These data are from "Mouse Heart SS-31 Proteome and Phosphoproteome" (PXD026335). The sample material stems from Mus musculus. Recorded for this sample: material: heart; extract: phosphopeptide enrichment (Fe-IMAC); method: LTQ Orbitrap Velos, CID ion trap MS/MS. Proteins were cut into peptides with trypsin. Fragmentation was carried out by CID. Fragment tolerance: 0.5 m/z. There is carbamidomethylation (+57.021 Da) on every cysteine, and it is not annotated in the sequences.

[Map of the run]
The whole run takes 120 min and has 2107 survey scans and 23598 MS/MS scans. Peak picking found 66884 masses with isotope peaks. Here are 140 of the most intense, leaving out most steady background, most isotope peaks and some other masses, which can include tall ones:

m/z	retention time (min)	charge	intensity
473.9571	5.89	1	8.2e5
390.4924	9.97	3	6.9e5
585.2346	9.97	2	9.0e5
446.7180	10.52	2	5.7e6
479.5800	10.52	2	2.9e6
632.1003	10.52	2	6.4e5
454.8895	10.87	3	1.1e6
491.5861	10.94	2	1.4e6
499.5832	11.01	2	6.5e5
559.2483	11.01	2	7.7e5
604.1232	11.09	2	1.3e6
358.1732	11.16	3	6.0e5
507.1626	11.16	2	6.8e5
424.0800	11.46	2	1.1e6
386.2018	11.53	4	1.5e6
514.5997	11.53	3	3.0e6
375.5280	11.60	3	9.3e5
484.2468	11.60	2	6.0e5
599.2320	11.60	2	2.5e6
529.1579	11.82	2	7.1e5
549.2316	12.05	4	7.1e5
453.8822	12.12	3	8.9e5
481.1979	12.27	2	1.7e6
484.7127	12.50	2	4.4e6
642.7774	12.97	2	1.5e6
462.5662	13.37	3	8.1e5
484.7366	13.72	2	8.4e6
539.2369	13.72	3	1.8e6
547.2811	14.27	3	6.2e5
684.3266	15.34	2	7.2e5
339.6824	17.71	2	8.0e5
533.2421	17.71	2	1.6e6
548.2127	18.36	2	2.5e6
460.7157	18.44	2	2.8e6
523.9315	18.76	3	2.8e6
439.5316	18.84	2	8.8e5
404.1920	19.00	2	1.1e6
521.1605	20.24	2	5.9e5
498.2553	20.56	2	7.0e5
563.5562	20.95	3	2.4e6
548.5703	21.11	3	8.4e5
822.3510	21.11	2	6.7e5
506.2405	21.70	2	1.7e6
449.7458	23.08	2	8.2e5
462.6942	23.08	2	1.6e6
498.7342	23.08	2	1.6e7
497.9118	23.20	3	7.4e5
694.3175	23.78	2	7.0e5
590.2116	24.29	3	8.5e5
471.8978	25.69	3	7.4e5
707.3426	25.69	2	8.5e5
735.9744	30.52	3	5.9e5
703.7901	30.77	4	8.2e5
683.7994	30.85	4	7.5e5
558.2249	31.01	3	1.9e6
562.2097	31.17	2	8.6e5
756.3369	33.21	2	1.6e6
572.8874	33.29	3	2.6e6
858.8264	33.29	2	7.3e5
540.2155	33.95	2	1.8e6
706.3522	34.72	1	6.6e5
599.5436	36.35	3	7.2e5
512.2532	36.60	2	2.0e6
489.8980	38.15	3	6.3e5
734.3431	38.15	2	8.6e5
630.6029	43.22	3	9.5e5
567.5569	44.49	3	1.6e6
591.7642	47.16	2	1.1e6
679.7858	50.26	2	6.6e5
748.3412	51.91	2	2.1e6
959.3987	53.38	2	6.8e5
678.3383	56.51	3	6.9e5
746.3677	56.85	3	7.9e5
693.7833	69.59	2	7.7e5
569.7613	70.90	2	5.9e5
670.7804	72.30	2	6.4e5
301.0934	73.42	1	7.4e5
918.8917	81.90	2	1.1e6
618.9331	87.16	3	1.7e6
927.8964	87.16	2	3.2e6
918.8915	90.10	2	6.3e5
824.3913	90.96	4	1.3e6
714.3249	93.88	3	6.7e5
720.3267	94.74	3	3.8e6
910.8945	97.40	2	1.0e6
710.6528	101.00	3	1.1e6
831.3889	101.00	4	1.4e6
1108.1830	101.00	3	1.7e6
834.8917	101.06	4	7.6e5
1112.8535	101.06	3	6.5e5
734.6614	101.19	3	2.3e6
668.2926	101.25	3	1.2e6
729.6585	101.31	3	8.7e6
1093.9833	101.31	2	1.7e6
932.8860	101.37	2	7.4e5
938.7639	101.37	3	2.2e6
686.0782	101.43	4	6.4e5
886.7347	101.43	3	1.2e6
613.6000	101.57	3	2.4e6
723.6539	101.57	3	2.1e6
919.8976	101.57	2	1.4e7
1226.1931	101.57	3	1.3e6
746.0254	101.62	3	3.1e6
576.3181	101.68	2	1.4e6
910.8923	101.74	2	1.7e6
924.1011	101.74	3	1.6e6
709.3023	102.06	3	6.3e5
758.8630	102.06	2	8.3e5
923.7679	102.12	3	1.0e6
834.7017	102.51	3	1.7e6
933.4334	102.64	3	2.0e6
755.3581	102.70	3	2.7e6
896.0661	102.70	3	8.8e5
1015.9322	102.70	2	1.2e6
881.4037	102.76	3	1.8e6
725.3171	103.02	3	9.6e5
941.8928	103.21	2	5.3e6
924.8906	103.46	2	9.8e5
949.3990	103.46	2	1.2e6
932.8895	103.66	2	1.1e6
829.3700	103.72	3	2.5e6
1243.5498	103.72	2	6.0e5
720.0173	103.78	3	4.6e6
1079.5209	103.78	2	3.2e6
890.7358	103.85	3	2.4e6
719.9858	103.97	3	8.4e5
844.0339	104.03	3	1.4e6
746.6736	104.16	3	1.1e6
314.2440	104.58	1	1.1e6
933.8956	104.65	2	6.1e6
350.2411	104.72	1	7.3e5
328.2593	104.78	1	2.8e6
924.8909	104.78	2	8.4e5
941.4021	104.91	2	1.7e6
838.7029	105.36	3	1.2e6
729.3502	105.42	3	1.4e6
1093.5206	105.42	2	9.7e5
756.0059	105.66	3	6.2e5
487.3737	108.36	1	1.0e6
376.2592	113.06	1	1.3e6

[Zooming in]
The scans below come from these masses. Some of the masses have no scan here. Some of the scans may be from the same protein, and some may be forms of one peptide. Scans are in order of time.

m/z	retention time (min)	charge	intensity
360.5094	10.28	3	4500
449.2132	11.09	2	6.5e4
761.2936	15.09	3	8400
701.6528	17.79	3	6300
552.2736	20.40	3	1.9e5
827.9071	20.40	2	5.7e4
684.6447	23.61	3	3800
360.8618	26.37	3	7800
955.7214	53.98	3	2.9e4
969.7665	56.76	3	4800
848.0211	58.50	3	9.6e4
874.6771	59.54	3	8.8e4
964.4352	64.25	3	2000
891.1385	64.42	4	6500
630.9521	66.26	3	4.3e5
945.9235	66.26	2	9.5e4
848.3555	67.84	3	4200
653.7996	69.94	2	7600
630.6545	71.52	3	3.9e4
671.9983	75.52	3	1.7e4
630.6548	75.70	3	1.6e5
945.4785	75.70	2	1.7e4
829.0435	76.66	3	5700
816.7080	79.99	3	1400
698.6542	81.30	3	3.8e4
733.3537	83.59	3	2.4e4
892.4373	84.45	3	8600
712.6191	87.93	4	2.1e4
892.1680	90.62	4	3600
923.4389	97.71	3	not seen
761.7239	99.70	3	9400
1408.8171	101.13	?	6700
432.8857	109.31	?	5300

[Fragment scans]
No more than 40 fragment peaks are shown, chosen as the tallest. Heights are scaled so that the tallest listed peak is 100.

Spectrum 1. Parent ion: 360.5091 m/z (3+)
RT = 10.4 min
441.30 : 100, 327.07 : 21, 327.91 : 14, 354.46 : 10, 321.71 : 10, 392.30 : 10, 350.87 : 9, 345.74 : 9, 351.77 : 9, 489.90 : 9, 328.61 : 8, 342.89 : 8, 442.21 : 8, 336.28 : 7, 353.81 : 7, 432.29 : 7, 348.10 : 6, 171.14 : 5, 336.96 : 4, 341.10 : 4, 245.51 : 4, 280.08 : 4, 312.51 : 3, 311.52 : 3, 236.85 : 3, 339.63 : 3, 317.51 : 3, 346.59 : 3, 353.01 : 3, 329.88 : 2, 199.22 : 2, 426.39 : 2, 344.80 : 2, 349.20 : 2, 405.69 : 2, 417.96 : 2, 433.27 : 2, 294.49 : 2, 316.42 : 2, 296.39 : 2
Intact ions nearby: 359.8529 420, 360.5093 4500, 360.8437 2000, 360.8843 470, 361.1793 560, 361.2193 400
Assignment: TPPKS(+79.97)PSASK
Estimated confidence: 60%
Other candidates: TPPKSPSAS(+79.97)K (confidence 15%)
Positional isomers that this scan does not fully resolve.
Peak identities, taking the likeliest candidate: y4 392.30; y6(2+) +S(+79.97)P 328.61; y8(2+) +PK 441.30; y9(2+) +P 489.90; y9(3+) 327.07; b2 +TP 199.22; a2 171.14; parent-H2O(3+) 354.46

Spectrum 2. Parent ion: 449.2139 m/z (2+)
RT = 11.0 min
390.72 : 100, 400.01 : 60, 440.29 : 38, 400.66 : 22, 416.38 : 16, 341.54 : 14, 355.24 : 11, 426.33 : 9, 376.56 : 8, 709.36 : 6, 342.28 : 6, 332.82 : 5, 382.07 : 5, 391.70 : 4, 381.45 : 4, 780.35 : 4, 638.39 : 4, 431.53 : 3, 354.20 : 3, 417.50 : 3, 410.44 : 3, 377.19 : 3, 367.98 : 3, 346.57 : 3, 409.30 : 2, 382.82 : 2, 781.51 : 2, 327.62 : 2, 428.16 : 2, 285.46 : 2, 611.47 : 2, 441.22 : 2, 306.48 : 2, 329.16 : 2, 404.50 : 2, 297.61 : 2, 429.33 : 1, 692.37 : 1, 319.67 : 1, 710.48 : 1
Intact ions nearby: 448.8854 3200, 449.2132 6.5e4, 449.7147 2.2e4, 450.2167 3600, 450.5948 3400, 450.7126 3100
Assignment: KRS(+79.97)GEAAV
Estimated confidence: 70%
Other candidates: nothing close
Peak identities: b5 638.39; b6 +A 709.36; b6(2+) 355.24; b7 +A 780.35; b7(2+) 390.72; b3-H3PO4 354.20; b7-H3PO4(2+) 341.54; parent-H3PO4(2+) 400.01; parent-H2O(2+) 440.29; b6 13C 710.48; b7 13C 781.51

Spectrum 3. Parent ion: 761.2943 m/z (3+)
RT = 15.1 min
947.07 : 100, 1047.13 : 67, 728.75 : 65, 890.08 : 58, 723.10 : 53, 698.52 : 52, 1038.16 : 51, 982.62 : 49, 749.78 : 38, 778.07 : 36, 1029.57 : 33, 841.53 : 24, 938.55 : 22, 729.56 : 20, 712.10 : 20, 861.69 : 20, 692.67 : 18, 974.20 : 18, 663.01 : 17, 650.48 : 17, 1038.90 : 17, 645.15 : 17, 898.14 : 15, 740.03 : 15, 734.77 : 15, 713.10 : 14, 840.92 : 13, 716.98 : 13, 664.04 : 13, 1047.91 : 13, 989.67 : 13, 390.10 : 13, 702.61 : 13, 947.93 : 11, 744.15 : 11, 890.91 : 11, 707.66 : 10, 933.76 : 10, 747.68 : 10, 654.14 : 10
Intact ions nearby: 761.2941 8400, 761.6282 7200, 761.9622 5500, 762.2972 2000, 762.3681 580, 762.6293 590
Assignment: (+42.01)-M(+15.99)EANGS(+79.97)PGTSGSANDSQHDPGK
Estimated confidence: 90%
Other candidates: nothing close
Peak identities: y13(2+) 650.48; y16(2+) +PGT 778.07; y17(2+) +S(+79.97) 861.69; y18(2+) +G 890.08; y19(2+) +N 947.07; y20(2+) +A 982.62; y21(2+) +E 1047.13; y21(3+) 698.52; b3 +(+42.01)-M(+15.99)EA 390.10; y18-H3PO4(2+) 840.92; y19-H3PO4(2+) 898.14; b18(2+) or y20-H3PO4(2+) 933.76; parent-H3PO4(3+) 728.75

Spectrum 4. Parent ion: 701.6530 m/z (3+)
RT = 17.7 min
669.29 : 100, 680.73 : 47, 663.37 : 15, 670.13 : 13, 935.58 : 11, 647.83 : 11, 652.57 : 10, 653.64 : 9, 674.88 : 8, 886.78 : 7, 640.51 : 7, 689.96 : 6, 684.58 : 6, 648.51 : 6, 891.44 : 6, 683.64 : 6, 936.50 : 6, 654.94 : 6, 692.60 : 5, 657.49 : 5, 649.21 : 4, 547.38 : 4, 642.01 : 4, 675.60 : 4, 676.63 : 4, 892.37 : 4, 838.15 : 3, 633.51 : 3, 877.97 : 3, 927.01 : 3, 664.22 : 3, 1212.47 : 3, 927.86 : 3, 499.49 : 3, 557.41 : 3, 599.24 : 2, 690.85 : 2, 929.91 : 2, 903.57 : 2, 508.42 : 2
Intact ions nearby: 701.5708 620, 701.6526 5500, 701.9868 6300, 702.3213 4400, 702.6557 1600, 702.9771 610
Assignment: ALSRS(+79.97)NEQM(+15.99)VSEKPSESK
Estimated confidence: 55%
Other candidates: ALS(+79.97)RSNEQM(+15.99)VSEKPSESK (confidence 35%)
Positional isomers that this scan does not fully resolve.
Peak identities, taking the likeliest candidate: y5 547.38; y6 +K 675.60; y8 +SE 891.44; y11(2+) +QM(+15.99)V 633.51; b9(2+) 557.41; b10 +V 1212.47; b16(2+) 935.58; y6-H2O 657.49; b9-H3PO4(2+) 508.42; b16-H3PO4(2+) 886.78; b17-H3PO4(2+) 929.91; parent-H3PO4(3+) 669.29; y8 13C 892.37

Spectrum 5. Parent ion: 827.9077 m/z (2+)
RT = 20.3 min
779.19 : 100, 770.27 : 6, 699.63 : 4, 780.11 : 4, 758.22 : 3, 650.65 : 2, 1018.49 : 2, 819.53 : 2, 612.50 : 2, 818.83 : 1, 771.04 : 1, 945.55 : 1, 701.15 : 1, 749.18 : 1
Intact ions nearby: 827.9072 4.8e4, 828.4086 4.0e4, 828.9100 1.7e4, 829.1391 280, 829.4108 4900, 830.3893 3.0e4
Assignment: (+42.01)-SQPGPKPAAS(+79.97)PRPSR
Estimated confidence: 85%
Other candidates: nothing close
Peak identities: y13(2+) 699.63; b10-H3PO4 945.55; parent-H3PO4(2+) 779.19

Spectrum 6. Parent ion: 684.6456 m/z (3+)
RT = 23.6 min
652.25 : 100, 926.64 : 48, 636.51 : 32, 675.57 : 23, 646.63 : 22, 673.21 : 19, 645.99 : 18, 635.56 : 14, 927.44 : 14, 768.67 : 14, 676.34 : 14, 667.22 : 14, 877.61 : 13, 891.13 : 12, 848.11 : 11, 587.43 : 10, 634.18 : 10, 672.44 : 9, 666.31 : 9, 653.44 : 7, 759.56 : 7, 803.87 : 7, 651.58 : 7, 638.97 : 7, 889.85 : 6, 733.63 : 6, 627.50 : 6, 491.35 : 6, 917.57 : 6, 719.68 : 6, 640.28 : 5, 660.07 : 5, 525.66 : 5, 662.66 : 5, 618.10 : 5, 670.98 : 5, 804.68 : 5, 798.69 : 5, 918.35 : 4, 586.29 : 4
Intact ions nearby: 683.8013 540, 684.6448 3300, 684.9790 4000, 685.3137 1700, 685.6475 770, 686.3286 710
Assignment: VTASSAATSKS(+79.97)PSMSTTETK
Estimated confidence: 60%
Other candidates: VTASSAATSKSPS(+79.97)MSTTETK (confidence 10%); VTASSAATS(+79.97)KSPSMSTTETK (confidence 5%)
Positional isomers that this scan does not fully resolve.
Peak identities, taking the likeliest candidate: y6 666.31; y11(2+) 638.97; y14(2+) +ATS 768.67; y15(2+) +A 803.87; y17(2+) +SS 891.13; y18(2+) +A 926.64; y18-H3PO4(2+) 877.61; parent-H3PO4(3+) 652.25

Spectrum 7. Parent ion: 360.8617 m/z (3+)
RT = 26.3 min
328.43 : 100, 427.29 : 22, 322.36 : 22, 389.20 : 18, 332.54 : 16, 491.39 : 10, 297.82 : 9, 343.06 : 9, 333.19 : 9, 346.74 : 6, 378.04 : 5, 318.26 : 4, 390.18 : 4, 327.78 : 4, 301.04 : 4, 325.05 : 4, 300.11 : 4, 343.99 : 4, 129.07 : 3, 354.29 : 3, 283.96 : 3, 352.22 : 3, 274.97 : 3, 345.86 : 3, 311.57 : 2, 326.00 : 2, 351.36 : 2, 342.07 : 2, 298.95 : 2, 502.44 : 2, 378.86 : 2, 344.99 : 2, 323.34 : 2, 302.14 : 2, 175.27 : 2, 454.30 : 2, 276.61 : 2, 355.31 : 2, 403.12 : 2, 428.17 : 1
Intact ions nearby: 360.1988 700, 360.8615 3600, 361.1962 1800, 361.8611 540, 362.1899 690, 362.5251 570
Assignment: VKSS(+79.97)PLIEK
Estimated confidence: 70%
Other candidates: VKS(+79.97)SPLIEK (confidence 30%)
Positional isomers that this scan does not fully resolve.
Peak identities, taking the likeliest candidate: y3 +IEK 389.20; y4 +L 502.44; y7(2+) +SS(+79.97)P 427.29; y8(2+) +K 491.39; b6(2+) 346.74; b6-H3PO4(2+) 297.82; b7-H3PO4(2+) 354.29; parent-H3PO4(3+) 328.43; y3 13C 390.18

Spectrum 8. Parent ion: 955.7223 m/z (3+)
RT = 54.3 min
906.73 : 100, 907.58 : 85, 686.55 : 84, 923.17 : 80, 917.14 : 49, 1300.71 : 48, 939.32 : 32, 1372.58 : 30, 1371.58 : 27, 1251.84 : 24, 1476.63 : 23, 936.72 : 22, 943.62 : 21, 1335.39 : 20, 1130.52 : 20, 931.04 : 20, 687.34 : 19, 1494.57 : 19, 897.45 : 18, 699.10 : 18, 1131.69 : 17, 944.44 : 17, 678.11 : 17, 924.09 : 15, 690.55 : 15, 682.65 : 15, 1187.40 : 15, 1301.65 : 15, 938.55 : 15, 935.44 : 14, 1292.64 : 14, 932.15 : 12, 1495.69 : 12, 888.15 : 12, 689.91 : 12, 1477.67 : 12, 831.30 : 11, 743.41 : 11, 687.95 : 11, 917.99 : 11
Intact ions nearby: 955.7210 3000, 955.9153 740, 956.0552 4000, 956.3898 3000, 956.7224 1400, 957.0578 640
Assignment: SRTLSQSS(+79.97)ES(+79.97)GTLPSGPPGHTM(+15.99)EVSC
Estimated confidence: 10%
Other candidates: SRTLS(+79.97)QSS(+79.97)ESGTLPSGPPGHTM(+15.99)EVSC (confidence 5%); SRTLS(+79.97)QSSES(+79.97)GTLPSGPPGHTM(+15.99)EVSC (confidence 5%); SRTLSQS(+79.97)S(+79.97)ESGTLPSGPPGHTM(+15.99)EVSC (confidence 5%)
Positional isomers that this scan does not fully resolve.
Peak identities, taking the likeliest candidate: y10 1130.52; y11 +G 1187.40; y13 +PS 1371.58; y13(2+) 686.55; b13 1494.57; b17(2+) 917.14; b24(2+) 1300.71; b13-H2O 1476.63; b13-H3PO4(2+) 699.10; b24-H3PO4(2+) 1251.84; parent-H3PO4(3+) 923.17; y10 13C 1131.69; b13-H2O 13C 1477.67; b13 13C 1495.69

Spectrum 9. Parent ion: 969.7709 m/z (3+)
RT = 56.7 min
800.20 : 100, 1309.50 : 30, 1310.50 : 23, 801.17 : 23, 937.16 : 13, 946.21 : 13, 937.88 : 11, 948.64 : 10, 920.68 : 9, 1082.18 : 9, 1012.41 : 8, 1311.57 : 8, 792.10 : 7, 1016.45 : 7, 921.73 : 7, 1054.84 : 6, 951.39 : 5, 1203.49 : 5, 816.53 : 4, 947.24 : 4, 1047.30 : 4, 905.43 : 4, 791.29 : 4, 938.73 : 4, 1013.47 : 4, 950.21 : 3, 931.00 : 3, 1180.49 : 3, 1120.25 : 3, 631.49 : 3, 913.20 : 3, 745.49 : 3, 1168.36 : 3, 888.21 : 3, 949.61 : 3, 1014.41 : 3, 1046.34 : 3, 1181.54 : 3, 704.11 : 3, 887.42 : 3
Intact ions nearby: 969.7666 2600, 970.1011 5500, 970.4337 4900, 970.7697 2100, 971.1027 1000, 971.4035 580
Assignment: RSS(+79.97)LM(+15.99)EPDPAEPPSTTVEAANGAEQAR
Estimated confidence: 45%
Other candidates: RS(+79.97)SLM(+15.99)EPDPAEPPSTTVEAANGAEQAR (confidence 45%)
Positional isomers that this scan does not fully resolve.
Peak identities, taking the likeliest candidate: y7 745.49; y8 +A 816.53; y9 +A 887.42; y10 +E 1016.45; y19(2+) 948.64; b8 1012.41; b10 +PA 1180.49; b11 +E 1309.50; b17(2+) 946.21; b20(2+) +EAA 1082.18; b6 or y16(2+) 800.20; b17-NH3(2+) or b17-H2O(2+) 937.88; parent-H3PO4(3+) 937.16; b8 13C 1013.47; b10 13C 1181.54; b11 13C 1310.50

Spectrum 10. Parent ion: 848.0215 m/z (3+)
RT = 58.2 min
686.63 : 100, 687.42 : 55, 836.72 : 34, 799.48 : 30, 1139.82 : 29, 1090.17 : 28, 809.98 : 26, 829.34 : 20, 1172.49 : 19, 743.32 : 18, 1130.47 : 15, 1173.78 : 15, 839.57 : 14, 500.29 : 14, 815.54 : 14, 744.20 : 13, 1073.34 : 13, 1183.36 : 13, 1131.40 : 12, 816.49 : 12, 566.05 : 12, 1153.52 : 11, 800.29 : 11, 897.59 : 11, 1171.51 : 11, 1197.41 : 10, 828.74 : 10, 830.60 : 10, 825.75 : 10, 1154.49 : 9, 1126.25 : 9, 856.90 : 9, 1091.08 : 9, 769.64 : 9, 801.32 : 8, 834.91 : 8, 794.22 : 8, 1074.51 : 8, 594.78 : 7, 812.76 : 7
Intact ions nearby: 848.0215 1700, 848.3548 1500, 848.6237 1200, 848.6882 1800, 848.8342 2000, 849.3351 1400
Assignment: TLSQSS(+79.97)ESGTLPSGPPGHTM(+15.99)EVSC
Estimated confidence: 15%
Other candidates: TLS(+79.97)QSSESGTLPSGPPGHTM(+15.99)EVSC (confidence 15%); TLSQS(+79.97)SESGTLPSGPPGHTM(+15.99)EVSC (confidence 15%); TLSQSSES(+79.97)GTLPSGPPGHTM(+15.99)EVSC (confidence 10%)
Positional isomers that this scan does not fully resolve.
Peak identities, taking the likeliest candidate: y10 1130.47; y13(2+) +PSG 686.63; y14(2+) +L 743.32; b11 1171.51; y16-H2O(2+) 812.76; b5-NH3 500.29; b11-H2O 1153.52; parent-H3PO4(3+) 815.54; y10 13C 1131.40

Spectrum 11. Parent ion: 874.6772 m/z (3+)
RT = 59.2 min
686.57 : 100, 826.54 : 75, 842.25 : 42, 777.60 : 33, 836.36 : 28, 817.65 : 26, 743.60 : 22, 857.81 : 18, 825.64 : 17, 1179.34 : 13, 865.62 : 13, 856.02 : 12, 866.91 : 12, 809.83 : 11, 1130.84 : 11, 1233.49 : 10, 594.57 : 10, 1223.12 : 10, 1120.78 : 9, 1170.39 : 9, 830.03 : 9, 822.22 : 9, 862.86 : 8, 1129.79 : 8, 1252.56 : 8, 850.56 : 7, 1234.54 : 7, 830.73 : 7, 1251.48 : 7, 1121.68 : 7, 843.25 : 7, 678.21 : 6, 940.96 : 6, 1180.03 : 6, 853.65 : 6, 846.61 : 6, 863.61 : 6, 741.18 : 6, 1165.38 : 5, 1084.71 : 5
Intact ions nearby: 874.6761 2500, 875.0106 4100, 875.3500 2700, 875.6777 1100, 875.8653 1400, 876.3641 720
Assignment: TLS(+79.97)QS(+79.97)SESGTLPSGPPGHTM(+15.99)EVSC
Estimated confidence: 10%
Other candidates: TLSQS(+79.97)S(+79.97)ESGTLPSGPPGHTM(+15.99)EVSC (confidence 10%); TLS(+79.97)QSS(+79.97)ESGTLPSGPPGHTM(+15.99)EVSC (confidence 10%); TLSQS(+79.97)SES(+79.97)GTLPSGPPGHTM(+15.99)EVSC (confidence 10%)
Positional isomers that this scan does not fully resolve.
Peak identities, taking the likeliest candidate: y11(2+) 594.57; y13(2+) +PS 686.57; y16(2+) +GTL 822.22; y17(2+) +S 865.62; b11 1251.48; b18(2+) 940.96; b22(2+) 1179.34; b11-H2O 1233.49; parent-H3PO4(3+) 842.25; b11-H2O 13C 1234.54

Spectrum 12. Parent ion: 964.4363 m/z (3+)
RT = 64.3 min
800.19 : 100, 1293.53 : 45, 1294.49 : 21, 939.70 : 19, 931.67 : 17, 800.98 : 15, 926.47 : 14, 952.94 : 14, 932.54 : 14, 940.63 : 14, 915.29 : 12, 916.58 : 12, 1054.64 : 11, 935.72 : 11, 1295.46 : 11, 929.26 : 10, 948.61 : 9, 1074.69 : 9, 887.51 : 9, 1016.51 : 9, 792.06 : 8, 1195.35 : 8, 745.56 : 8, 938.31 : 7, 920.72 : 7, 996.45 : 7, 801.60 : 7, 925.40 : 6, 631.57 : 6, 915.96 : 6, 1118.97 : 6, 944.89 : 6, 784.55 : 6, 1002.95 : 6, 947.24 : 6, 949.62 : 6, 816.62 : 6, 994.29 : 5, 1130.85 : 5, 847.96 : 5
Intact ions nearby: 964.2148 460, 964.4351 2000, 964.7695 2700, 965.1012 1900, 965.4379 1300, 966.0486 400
Assignment: RSS(+79.97)LMEPDPAEPPSTTVEAANGAEQAR
Estimated confidence: 45%
Other candidates: RS(+79.97)SLMEPDPAEPPSTTVEAANGAEQAR (confidence 45%)
Positional isomers that this scan does not fully resolve.
Peak identities, taking the likeliest candidate: y7 745.56; y8 +A 816.62; y9 +A 887.51; y10 +E 1016.51; y16(2+) 800.19; y19(2+) +PAE 948.61; y21(2+) +PD 1054.64; y22(2+) +E 1118.97; b8 996.45; b11 +PAE 1293.53; b18(2+) 1002.95; y19-H2O(2+) 939.70; b11 13C 1294.49

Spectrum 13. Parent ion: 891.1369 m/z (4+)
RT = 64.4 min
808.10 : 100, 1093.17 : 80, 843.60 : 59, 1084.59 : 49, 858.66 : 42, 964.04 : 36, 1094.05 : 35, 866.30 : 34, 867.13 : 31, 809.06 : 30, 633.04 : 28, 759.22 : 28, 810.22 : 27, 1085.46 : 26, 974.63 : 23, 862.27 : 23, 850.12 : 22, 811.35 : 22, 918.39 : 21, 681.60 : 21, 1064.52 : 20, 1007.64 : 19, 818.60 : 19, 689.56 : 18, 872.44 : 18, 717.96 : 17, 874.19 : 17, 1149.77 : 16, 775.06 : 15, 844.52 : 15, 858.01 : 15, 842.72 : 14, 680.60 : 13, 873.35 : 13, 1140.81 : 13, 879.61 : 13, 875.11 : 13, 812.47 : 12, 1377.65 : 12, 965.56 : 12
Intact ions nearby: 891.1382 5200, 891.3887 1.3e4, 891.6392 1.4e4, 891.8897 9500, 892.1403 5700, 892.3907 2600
Assignment: ANGHSTDQPQDLLGNSLQAPAS(+79.97)PSSSTSSHCSSR
Estimated confidence: 20%
Other candidates: ANGHSTDQPQDLLGNSLQAPASPSSSTSSHCSS(+79.97)R (confidence 10%); ANGHSTDQPQDLLGNSLQAPASPSSSTSSHCS(+79.97)SR (confidence 10%); ANGHSTDQPQDLLGNSLQAPASPSSSTSS(+79.97)HCSSR (confidence 10%)
Positional isomers that this scan does not fully resolve.
Peak identities, taking the likeliest candidate: y15(2+) 808.10; y16(2+) +A 843.60; y18(2+) +LQ 964.04; y19(2+) +S 1007.64; y20(2+) +N 1064.52; y22(2+) +LG 1149.77; b12(2+) 633.04; b13 +L 1377.65; b13(2+) 689.56; b14(2+) +G 717.96; b15(2+) +N 775.06; b16(2+) +S 818.60; b19(2+) +LQA 974.63; y17-H3PO4(2+) 858.66; b19-H2O(2+) 965.56; y21(2+) or b22-H3PO4(2+) 1093.17

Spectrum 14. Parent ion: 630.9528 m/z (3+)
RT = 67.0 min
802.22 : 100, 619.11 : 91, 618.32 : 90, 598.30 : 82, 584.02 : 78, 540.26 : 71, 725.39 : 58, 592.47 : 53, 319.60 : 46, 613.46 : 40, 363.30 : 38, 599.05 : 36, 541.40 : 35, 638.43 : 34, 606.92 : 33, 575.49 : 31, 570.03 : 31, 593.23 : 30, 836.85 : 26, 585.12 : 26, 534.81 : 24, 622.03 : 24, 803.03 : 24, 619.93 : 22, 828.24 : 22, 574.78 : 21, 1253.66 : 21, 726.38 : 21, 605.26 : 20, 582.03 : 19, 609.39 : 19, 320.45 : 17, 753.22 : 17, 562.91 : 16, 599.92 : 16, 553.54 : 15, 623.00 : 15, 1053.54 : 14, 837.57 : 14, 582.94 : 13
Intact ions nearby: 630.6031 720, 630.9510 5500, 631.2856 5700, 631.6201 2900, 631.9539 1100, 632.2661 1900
Assignment: AFTGREFDELSPS(+79.97)AQR
Estimated confidence: 85%
Other candidates: nothing close
Peak identities: y5 638.43; y6 +S 725.39; y6(2+) 363.30; y14(2+) 836.85; b9 1053.54; b10(2+) +L 584.02; b11 +S 1253.66; y14-H2O(2+) 828.24; parent-H3PO4(3+) 598.30; y6 13C 726.38

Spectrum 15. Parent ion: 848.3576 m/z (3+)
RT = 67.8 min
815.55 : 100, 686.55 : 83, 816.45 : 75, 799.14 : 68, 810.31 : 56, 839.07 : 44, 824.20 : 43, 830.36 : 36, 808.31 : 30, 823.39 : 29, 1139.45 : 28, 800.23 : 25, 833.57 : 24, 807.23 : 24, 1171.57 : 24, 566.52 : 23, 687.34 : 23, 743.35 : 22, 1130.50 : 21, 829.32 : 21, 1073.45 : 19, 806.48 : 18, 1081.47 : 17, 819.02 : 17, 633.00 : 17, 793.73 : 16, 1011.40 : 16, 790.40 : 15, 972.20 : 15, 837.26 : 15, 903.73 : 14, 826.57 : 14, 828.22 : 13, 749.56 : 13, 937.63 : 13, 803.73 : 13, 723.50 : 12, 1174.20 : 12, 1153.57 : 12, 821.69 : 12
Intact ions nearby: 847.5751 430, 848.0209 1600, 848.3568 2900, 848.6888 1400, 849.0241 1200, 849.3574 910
Assignment: no reliable match

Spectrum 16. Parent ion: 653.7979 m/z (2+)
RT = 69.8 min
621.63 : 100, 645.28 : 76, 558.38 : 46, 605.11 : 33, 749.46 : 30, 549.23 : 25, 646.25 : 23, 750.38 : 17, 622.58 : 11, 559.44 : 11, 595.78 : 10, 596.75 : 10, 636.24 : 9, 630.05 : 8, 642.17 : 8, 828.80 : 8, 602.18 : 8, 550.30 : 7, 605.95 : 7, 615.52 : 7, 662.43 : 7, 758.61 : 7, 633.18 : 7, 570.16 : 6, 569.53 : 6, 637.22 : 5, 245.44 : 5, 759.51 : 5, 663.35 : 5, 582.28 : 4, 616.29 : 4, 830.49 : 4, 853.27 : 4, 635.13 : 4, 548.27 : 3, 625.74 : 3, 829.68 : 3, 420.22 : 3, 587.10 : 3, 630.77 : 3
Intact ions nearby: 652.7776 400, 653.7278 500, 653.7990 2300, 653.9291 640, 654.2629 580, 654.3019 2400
Assignment: (+27.99)-EFDELSPSAQR
Estimated confidence: 40%
Other candidates: nothing close
Peak identities: y5 558.38; y7 +LS 758.61; b3 +(+27.99)-EFD 420.22; b4 +E 549.23; b5 +L 662.43; b6 +S 749.46; b4 13C 550.30; y5 13C 559.44; b6 13C 750.38

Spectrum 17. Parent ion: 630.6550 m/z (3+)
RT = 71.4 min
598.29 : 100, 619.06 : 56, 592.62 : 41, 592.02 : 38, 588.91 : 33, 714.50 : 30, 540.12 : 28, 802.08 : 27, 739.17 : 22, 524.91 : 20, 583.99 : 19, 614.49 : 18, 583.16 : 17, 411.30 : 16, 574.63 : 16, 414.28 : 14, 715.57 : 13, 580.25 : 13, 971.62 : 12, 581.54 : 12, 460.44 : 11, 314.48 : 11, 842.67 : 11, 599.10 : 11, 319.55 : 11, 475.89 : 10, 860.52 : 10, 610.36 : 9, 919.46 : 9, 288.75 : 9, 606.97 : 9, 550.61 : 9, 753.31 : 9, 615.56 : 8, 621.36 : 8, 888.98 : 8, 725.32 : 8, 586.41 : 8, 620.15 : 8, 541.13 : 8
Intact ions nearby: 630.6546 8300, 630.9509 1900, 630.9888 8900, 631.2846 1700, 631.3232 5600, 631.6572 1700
Assignment: LGSRPS(+79.97)IQEQSPLELR
Estimated confidence: 80%
Other candidates: LGS(+79.97)RPSIQEQSPLELR (confidence 20%)
Positional isomers that this scan does not fully resolve.
Peak identities, taking the likeliest candidate: y5(2+) 314.48; y6 +S 714.50; y7 +Q 842.67; y8 +E 971.62; y9(2+) +Q 550.61; y10(2+) +I 606.97; y12(2+) +PS(+79.97) 739.17; y14(2+) +SR 860.52; y15(2+) +G 888.98; b4 414.28; b8 919.46; b8(2+) 460.44; b9(2+) +E 524.91; b10(2+) +Q 588.91; b14(2+) 802.08; y5-NH3 610.36; b8-H3PO4(2+) 411.30; b9-H3PO4(2+) 475.89; b10-H3PO4(2+) 540.12; b14-H3PO4(2+) 753.31; parent-H3PO4(3+) 598.29; y6 13C 715.57

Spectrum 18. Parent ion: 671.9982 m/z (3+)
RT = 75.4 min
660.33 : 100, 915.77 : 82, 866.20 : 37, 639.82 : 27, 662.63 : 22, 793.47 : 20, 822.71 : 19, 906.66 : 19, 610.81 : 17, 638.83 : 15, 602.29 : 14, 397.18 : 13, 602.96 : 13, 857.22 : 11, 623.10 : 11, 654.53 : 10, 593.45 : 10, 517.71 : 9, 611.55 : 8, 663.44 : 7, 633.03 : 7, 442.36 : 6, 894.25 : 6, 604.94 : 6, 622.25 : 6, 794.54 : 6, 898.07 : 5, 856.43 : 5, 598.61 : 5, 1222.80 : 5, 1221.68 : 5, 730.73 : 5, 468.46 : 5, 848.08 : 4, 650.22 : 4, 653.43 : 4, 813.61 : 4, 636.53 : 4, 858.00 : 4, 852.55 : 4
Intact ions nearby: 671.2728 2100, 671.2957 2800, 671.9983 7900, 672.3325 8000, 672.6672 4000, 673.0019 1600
Assignment: AIVSPFHSPPSTPSS(+79.97)PGIR
Estimated confidence: 85%
Other candidates: AIVSPFHSPPSTPS(+79.97)SPGIR (confidence 15%)
Positional isomers that this scan does not fully resolve.
Peak identities, taking the likeliest candidate: y7 793.47; y7(2+) 397.18; y15(2+) 822.71; y16(2+) +S 866.20; y17(2+) +V 915.77; y17(3+) 610.81; b5 468.46; b10(2+) 517.71; b12 +ST 1221.68; b12(2+) 611.55; b13(2+) +P 660.33; y12-H2O(2+) 623.10; y15-H2O(2+) 813.61; y16-H2O(2+) 857.22; y17-H2O(2+) 906.66; b12-H2O(2+) 602.29; parent-H3PO4(3+) 639.82; y7 13C 794.54

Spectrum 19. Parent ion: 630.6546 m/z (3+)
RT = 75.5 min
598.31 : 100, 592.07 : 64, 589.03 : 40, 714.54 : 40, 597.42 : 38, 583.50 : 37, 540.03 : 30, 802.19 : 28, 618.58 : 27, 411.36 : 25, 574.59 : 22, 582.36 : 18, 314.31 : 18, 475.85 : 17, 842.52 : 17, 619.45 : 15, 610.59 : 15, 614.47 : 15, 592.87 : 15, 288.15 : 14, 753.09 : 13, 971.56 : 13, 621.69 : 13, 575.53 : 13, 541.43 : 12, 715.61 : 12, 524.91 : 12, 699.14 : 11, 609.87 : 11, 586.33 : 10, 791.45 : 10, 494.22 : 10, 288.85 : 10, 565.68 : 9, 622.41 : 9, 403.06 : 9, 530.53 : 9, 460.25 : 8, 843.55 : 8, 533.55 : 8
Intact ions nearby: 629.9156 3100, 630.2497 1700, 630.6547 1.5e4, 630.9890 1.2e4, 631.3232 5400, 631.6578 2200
Assignment: LGS(+79.97)RPSIQEQSPLELR
Estimated confidence: 85%
Other candidates: LGSRPS(+79.97)IQEQSPLELR (confidence 15%)
Positional isomers that this scan does not fully resolve.
Peak identities, taking the likeliest candidate: y2 +LR 288.15; y4 +LE 530.53; y5(2+) +P 314.31; y6 +S 714.54; y7 +Q 842.52; y8 +E 971.56; y12(2+) 699.14; b4 494.22; b7 +PSI 791.45; b8(2+) +Q 460.25; b9(2+) +E 524.91; b10(2+) +Q 589.03; b14(2+) 802.19; b8-H3PO4(2+) 411.36; b9-H3PO4(2+) 475.85; b10-H3PO4(2+) 540.03; b11-H3PO4(2+) 583.50; b14-H3PO4(2+) 753.09; parent-H3PO4(3+) 598.31; y6 13C 715.61; y7 13C 843.55

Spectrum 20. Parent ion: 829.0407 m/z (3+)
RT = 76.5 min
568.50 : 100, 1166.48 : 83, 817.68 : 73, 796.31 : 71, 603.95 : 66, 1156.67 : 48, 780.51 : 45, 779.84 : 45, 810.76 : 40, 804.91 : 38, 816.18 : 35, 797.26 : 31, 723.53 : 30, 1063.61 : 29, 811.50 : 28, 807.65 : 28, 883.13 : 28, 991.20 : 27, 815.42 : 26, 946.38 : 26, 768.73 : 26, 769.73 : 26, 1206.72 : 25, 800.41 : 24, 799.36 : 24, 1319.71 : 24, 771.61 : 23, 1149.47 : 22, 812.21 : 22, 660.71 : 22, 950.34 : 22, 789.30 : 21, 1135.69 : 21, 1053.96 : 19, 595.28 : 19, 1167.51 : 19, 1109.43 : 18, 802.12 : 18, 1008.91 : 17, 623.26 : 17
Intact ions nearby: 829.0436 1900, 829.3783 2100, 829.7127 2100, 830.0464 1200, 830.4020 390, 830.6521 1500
Assignment: (+27.99)-SHTVAAQGGINAALGNM(+15.99)EEDNWR
Estimated confidence: 30%
Other candidates: nothing close
Peak identities: y8 1109.43; y9 +G 1166.48; y13(2+) 768.73; y17(2+) 946.38; b7 723.53; b8 +G 780.51; b12 1135.69; b12(2+) 568.50; b13 +A 1206.72; b13(2+) 603.95; b14 +L 1319.71; b14(2+) 660.71; y9-NH3 1149.47; b17-H2O(2+) 810.76; y9 13C 1167.51

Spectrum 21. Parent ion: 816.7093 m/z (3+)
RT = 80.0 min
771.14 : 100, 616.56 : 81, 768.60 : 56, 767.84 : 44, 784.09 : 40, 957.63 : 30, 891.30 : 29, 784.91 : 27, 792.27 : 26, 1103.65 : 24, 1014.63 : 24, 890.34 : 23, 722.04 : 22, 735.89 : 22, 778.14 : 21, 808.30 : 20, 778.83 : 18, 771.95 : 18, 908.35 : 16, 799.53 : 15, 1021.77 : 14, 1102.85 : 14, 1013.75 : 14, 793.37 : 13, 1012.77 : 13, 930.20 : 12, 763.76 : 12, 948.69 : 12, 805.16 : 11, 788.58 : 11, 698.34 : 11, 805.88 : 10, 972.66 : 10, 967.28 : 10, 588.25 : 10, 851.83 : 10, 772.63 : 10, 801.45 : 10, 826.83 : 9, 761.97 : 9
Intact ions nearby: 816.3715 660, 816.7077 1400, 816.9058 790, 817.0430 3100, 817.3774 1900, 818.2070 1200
Assignment: ENYEDQEPLVGHES(+79.97)PITLAAR
Estimated confidence: 75%
Other candidates: ENYEDQEPLVGHESPIT(+79.97)LAAR (confidence 15%)
Positional isomers that this scan does not fully resolve.
Peak identities, taking the likeliest candidate: y11(2+) 616.56; y18(2+) 1021.77; y19(2+) +Y 1102.85; y14(2+) or b13(2+) 771.14; y8 or b7 908.35; parent-H3PO4(3+) 784.09

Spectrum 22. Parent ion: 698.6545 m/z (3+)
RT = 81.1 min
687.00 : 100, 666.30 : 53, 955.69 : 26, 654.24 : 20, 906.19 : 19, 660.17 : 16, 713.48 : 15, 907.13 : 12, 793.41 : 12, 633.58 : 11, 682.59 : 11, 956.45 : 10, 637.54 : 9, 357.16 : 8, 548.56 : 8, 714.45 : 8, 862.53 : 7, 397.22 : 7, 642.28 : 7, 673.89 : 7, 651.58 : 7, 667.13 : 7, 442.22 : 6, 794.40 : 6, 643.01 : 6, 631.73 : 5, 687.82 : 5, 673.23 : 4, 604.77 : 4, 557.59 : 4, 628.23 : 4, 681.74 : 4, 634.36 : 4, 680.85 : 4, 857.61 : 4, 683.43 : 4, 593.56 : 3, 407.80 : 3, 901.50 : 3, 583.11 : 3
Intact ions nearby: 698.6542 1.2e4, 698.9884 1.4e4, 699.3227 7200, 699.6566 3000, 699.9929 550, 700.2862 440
Relative to scan 18, this peptide measures about 79.97 Da heavier. Shifted by that mass, divided by the ion's charge: scan 18's y16(2+) to 906.19, y17(2+) to 955.69, y17(3+) to 637.54.
Assignment: AIVS(+79.97)PFHS(+79.97)PPSTPSSPGIR
Estimated confidence: 70%
Other candidates: AIVS(+79.97)PFHSPPS(+79.97)TPSSPGIR (confidence 10%); AIVS(+79.97)PFHSPPST(+79.97)PSSPGIR (confidence 5%)
Positional isomers that this scan does not fully resolve.
Peak identities, taking the likeliest candidate: y7 713.48; y7(2+) 357.16; y16(2+) 906.19; y17(2+) +V 955.69; y17(3+) 637.54; y12-H3PO4(2+) 583.11; y13-H3PO4(2+) 651.58; b12-H3PO4(2+) 642.28; b12-H2O(2+) 682.59; parent-H3PO4(3+) 666.30; y7 13C 714.45

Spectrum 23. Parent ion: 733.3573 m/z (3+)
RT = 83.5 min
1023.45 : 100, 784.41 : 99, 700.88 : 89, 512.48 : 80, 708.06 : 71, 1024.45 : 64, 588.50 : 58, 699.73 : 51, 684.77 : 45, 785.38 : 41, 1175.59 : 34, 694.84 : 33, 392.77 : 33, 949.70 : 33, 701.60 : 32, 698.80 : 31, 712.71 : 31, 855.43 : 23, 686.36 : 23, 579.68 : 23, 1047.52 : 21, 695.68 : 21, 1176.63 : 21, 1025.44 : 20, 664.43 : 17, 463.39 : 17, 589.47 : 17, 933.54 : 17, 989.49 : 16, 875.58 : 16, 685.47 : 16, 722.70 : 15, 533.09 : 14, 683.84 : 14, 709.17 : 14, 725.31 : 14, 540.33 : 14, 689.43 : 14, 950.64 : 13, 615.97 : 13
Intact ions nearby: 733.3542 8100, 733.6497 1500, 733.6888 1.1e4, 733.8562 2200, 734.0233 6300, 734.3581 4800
Assignment: TAKPFLGSMNQPAAPFS(+79.97)PTR
Estimated confidence: 90%
Other candidates: TAKPFLGSMNQPAAPFSPT(+79.97)R (confidence 10%)
Positional isomers that this scan does not fully resolve.
Peak identities, taking the likeliest candidate: y4 540.33; y6 +PF 784.41; y7 +A 855.43; y9 +PA 1023.45; y9(2+) 512.48; y12(2+) +MNQ 698.80; y17(2+) 949.70; y19(3+) +AK 699.73; b9 933.54; b10 +N 1047.52; b11 +Q 1175.59; b11(2+) 588.50; b14(2+) +PAA 708.06; y6-H3PO4 686.36; y9-H3PO4(2+) 463.39; parent-H3PO4(3+) 700.88; y6 13C 785.38; y9 13C 1024.45; b11 13C 1176.63

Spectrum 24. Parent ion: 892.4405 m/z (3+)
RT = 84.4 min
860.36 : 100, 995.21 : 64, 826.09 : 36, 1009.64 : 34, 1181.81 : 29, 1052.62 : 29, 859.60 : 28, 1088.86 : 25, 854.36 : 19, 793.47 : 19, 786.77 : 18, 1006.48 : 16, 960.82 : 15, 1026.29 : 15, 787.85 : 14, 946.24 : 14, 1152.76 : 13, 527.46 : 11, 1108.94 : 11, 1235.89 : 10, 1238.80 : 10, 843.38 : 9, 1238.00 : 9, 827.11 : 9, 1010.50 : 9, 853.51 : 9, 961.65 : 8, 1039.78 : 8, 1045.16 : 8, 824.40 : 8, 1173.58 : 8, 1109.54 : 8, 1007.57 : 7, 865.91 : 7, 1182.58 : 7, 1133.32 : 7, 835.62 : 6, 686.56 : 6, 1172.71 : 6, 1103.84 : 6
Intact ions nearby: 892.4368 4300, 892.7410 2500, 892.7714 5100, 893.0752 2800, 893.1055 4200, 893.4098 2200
Assignment: SLLGESAPALHLNKGT(+79.97)PSQS(+79.97)PVVGR
Estimated confidence: 80%
Other candidates: SLLGESAPALHLNKGT(+79.97)PS(+79.97)QSPVVGR (confidence 10%)
Positional isomers that this scan does not fully resolve.
Peak identities, taking the likeliest candidate: y5 527.46; y9 1006.48; y18(2+) 1009.64; y19(2+) +A 1045.16; y20(2+) +S 1088.86; y22(2+) +GE 1181.81; y23(2+) +L 1238.00; y23(3+) 826.09; y20-H3PO4(2+) 1039.78; b16-H3PO4(2+) 786.77; b20-H3PO4(2+) 1026.29; y17(2+) or y18-H3PO4(2+) 960.82; y9 13C 1007.57

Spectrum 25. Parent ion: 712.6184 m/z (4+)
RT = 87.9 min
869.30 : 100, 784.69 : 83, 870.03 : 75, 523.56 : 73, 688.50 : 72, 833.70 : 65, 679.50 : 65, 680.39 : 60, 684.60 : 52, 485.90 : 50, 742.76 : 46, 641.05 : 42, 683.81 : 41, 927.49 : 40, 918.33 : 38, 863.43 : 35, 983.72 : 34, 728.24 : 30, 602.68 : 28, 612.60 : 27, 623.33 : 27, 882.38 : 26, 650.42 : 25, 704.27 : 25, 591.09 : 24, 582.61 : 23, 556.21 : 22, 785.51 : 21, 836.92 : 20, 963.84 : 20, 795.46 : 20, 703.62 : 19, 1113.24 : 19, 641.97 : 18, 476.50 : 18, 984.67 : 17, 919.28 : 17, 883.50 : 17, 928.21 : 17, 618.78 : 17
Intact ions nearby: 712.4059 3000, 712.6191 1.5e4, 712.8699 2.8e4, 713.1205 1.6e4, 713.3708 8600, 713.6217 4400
Assignment: NKPRPPSLSLLGGHLPSTLSDGPSS(+79.97)PR
Estimated confidence: 70%
Other candidates: NKPRPPSLSLLGGHLPSTLSDGPS(+79.97)SPR (confidence 20%)
Positional isomers that this scan does not fully resolve.
Peak identities, taking the likeliest candidate: y5 623.33; y7 +DG 795.46; y8 +S 882.38; y12(2+) 641.05; y25(3+) 869.30; b11(2+) 602.68; b14(2+) +GGH 728.24; b14(3+) 485.90; b15(2+) +L 784.69; b15(3+) 523.56; b18(2+) +PST 927.49; b19(2+) +L 983.72; b22(2+) +SDG 1113.24; b22(3+) 742.76; parent-H3PO4(4+) 688.50; y8 13C 883.50

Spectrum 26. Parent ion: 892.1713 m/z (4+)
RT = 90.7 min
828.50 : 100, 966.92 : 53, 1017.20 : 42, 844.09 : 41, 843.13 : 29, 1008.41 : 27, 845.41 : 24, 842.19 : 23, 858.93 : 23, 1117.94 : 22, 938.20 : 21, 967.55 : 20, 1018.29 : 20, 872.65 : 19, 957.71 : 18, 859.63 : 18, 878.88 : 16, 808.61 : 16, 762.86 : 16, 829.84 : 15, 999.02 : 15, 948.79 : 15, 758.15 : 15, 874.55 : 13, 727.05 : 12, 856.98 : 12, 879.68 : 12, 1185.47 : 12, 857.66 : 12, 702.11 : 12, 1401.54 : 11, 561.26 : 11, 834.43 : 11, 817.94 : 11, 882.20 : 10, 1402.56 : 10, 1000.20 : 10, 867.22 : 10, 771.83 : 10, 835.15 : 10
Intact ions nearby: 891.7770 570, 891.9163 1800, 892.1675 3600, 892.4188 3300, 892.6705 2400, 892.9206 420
Assignment: VEGDTCS(+79.97)LNEFSITGSTYAPIGEVQKDDKPVK at M+1
Estimated confidence: 40%
Other candidates: VEGDT(+79.97)CSLNEFSITGSTYAPIGEVQKDDKPVK at M+1 (confidence 25%); VEGDTCSLNEFS(+79.97)ITGSTYAPIGEVQKDDKPVK at M+1 (confidence 15%); VEGDTCS(+79.97)LN(+0.98)EFSITGSTYAPIGEVQKDDKPVK (confidence 5%)
Peak identities, taking the likeliest candidate: y13(2+) 727.05; y15(2+) +YA 844.09; y17(2+) +ST 938.20; y18(2+) +G 966.92; y19(2+) +T 1017.20; b12-H2O 1401.54; y8 or y18-H2O(2+) 957.71; b10 or y10 1185.47; b12-H2O 13C 1402.56

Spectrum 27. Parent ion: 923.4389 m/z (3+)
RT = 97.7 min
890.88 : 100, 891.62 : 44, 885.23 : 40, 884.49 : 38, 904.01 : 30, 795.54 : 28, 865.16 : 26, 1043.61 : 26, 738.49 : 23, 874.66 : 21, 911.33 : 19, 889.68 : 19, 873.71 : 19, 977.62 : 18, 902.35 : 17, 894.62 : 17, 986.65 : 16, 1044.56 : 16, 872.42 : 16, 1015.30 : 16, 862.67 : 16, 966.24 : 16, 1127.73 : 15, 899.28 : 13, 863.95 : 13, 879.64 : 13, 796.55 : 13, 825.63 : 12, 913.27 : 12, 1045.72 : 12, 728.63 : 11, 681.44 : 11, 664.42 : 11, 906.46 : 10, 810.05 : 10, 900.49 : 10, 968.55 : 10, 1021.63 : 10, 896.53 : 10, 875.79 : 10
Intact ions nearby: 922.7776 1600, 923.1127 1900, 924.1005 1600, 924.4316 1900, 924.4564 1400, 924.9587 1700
Assignment: GPRPGS(+79.97)LDYSSGEGLGLTFGGPSPGPVK at M+2
Estimated confidence: 30%
Other candidates: GPRPGSLDYS(+79.97)SGEGLGLTFGGPSPGPVK at M+2 (confidence 15%); GPRPGSLDYSS(+79.97)GEGLGLTFGGPSPGPVK at M+2 (confidence 10%)
Positional isomers that this scan does not fully resolve.
Peak identities, taking the likeliest candidate: y7 681.44; y8 +G 738.49; y9 +G 795.54; y19(2+) 872.42; b17(2+) 862.67; b18(2+) +T 913.27; b19(2+) +F 986.65; b20(2+) +G 1015.30; b15-H3PO4(2+) 728.63; b20-H3PO4(2+) 966.24; y27(3+) or b18-H2O(2+) 904.01; y11 or b21(2+) 1043.61; y9 13C 796.55

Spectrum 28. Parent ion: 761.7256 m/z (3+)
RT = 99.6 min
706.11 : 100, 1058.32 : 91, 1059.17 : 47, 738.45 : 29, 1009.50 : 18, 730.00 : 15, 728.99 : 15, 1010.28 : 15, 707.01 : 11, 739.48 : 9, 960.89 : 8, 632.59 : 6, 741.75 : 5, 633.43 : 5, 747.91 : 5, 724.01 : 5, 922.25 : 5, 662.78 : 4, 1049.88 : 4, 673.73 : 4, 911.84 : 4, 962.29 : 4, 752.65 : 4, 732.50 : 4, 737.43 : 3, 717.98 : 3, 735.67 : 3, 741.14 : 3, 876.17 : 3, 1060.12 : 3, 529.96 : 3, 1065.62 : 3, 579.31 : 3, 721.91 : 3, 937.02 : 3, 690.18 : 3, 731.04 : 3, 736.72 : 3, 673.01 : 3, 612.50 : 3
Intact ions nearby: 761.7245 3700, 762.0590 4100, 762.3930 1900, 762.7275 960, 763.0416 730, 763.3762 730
Assignment: APPPVAYNPIHS(+79.97)PSYPLAAIK
Estimated confidence: 75%
Other candidates: APPPVAYNPIHSPS(+79.97)YPLAAIK (confidence 15%); APPPVAYNPIHSPSY(+79.97)PLAAIK (confidence 5%)
Positional isomers that this scan does not fully resolve.
Peak identities, taking the likeliest candidate: y6 612.50; y13(2+) 737.43; y18(2+) 1009.50; y19(2+) +P 1058.32; y20(3+) +P 738.45; b11(2+) 579.31; b14-H3PO4(2+) or y19(3+) 706.11

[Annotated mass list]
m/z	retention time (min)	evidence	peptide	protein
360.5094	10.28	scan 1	TPPKS(+79.97)PSASK (uncertain)	Mapt, if the peptide is right
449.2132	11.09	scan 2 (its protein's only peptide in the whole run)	KRS(+79.97)GEAAV (uncertain)	Pfkm, if the peptide is right (rests on one peptide)
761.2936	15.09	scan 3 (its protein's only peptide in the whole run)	(+42.01)-M(+15.99)EANGS(+79.97)PGTSGSANDSQHDPGK	Msi2 (rests on one peptide)
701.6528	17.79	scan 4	ALSRS(+79.97)NEQM(+15.99)VSEKPSESK (site uncertain)	Cast
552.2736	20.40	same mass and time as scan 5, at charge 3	(+42.01)-SQPGPKPAAS(+79.97)PRPSR	Cast
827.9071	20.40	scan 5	(+42.01)-SQPGPKPAAS(+79.97)PRPSR	Cast
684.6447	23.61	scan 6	VTASSAATSKS(+79.97)PSMSTTETK (uncertain)	Cast, if the peptide is right
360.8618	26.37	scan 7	VKSS(+79.97)PLIEK (site uncertain)	Rcsd1
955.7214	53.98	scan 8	SRTLSQSS(+79.97)ES(+79.97)GTLPSGPPGHTM(+15.99)EVSC (only a guess)	Ndrg2, if the peptide is right
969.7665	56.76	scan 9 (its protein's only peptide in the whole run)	RSS(+79.97)LM(+15.99)EPDPAEPPSTTVEAANGAEQAR (site uncertain)	Smtn (rests on one peptide)
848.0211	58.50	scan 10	TLSQSS(+79.97)ESGTLPSGPPGHTM(+15.99)EVSC (only a guess)	Ndrg2, if the peptide is right
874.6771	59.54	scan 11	TLS(+79.97)QS(+79.97)SESGTLPSGPPGHTM(+15.99)EVSC (only a guess)	Ndrg2, if the peptide is right
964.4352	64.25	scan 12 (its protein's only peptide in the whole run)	RSS(+79.97)LMEPDPAEPPSTTVEAANGAEQAR (site uncertain)	Smtn (rests on one peptide)
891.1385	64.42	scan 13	ANGHSTDQPQDLLGNSLQAPAS(+79.97)PSSSTSSHCSSR (only a guess)	Pakap, if the peptide is right
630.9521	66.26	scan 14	AFTGREFDELSPS(+79.97)AQR	Atp2a2
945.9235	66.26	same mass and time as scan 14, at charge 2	AFTGREFDELSPS(+79.97)AQR	Atp2a2
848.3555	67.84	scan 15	unknown	-
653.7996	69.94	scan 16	(+27.99)-EFDELSPSAQR (only a guess)	Atp2a2, if the peptide is right
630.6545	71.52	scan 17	LGSRPS(+79.97)IQEQSPLELR (site uncertain)	Xirp1
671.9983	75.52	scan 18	AIVSPFHSPPSTPSS(+79.97)PGIR (site uncertain)	Rcsd1
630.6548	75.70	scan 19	LGS(+79.97)RPSIQEQSPLELR (site uncertain)	Xirp1
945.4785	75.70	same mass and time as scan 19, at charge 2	LGS(+79.97)RPSIQEQSPLELR (site uncertain)	Xirp1
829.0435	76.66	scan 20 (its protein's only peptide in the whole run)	(+27.99)-SHTVAAQGGINAALGNM(+15.99)EEDNWR (only a guess)	Sdha, if the peptide is right (rests on one peptide)
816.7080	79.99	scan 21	ENYEDQEPLVGHES(+79.97)PITLAAR (site uncertain)	Tnks1bp1
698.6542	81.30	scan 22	AIVS(+79.97)PFHS(+79.97)PPSTPSSPGIR (site uncertain)	Rcsd1
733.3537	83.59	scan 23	TAKPFLGSMNQPAAPFS(+79.97)PTR (site uncertain)	Synpo2
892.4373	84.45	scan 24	SLLGESAPALHLNKGT(+79.97)PSQS(+79.97)PVVGR (site uncertain)	Agfg1
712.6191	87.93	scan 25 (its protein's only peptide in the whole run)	NKPRPPSLSLLGGHLPSTLSDGPSS(+79.97)PR (site uncertain)	Trip10 (rests on one peptide)
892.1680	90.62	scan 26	VEGDTCS(+79.97)LNEFSITGSTYAPIGEVQKDDKPVK at M+1 (modification uncertain)	Atp2a2
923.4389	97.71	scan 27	GPRPGS(+79.97)LDYSSGEGLGLTFGGPSPGPVK at M+2 (only a guess)	Shank3, if the peptide is right
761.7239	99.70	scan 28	APPPVAYNPIHS(+79.97)PSYPLAAIK (site uncertain)	Synpo2
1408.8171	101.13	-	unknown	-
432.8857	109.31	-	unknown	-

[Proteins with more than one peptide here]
- Scans 4 and 5: 2 peptides of Calpastatin (Cast, P51125). These scans cover residues 2-16 and 161-178 of its 788 residues. Scan 6 may belong here too.
- Scans 7, 18 and 22: 2 peptides of CapZ-interacting protein (Rcsd1, Q3UZA1). These scans cover residues 80-88 and 113-131 of its 412 residues.
- Scans 14 and 26: 2 peptides of Sarcoplasmic/endoplasmic reticulum calcium ATPase 2 (Atp2a2, O55143). These scans cover residues 372-403 and 651-666 of its 1044 residues. Scan 16 may belong here too.
- Scans 23 and 28: 2 peptides of Synaptopodin-2 (Synpo2, Q91YE8). These scans cover residues 580-599 and 912-932 of its 1087 residues.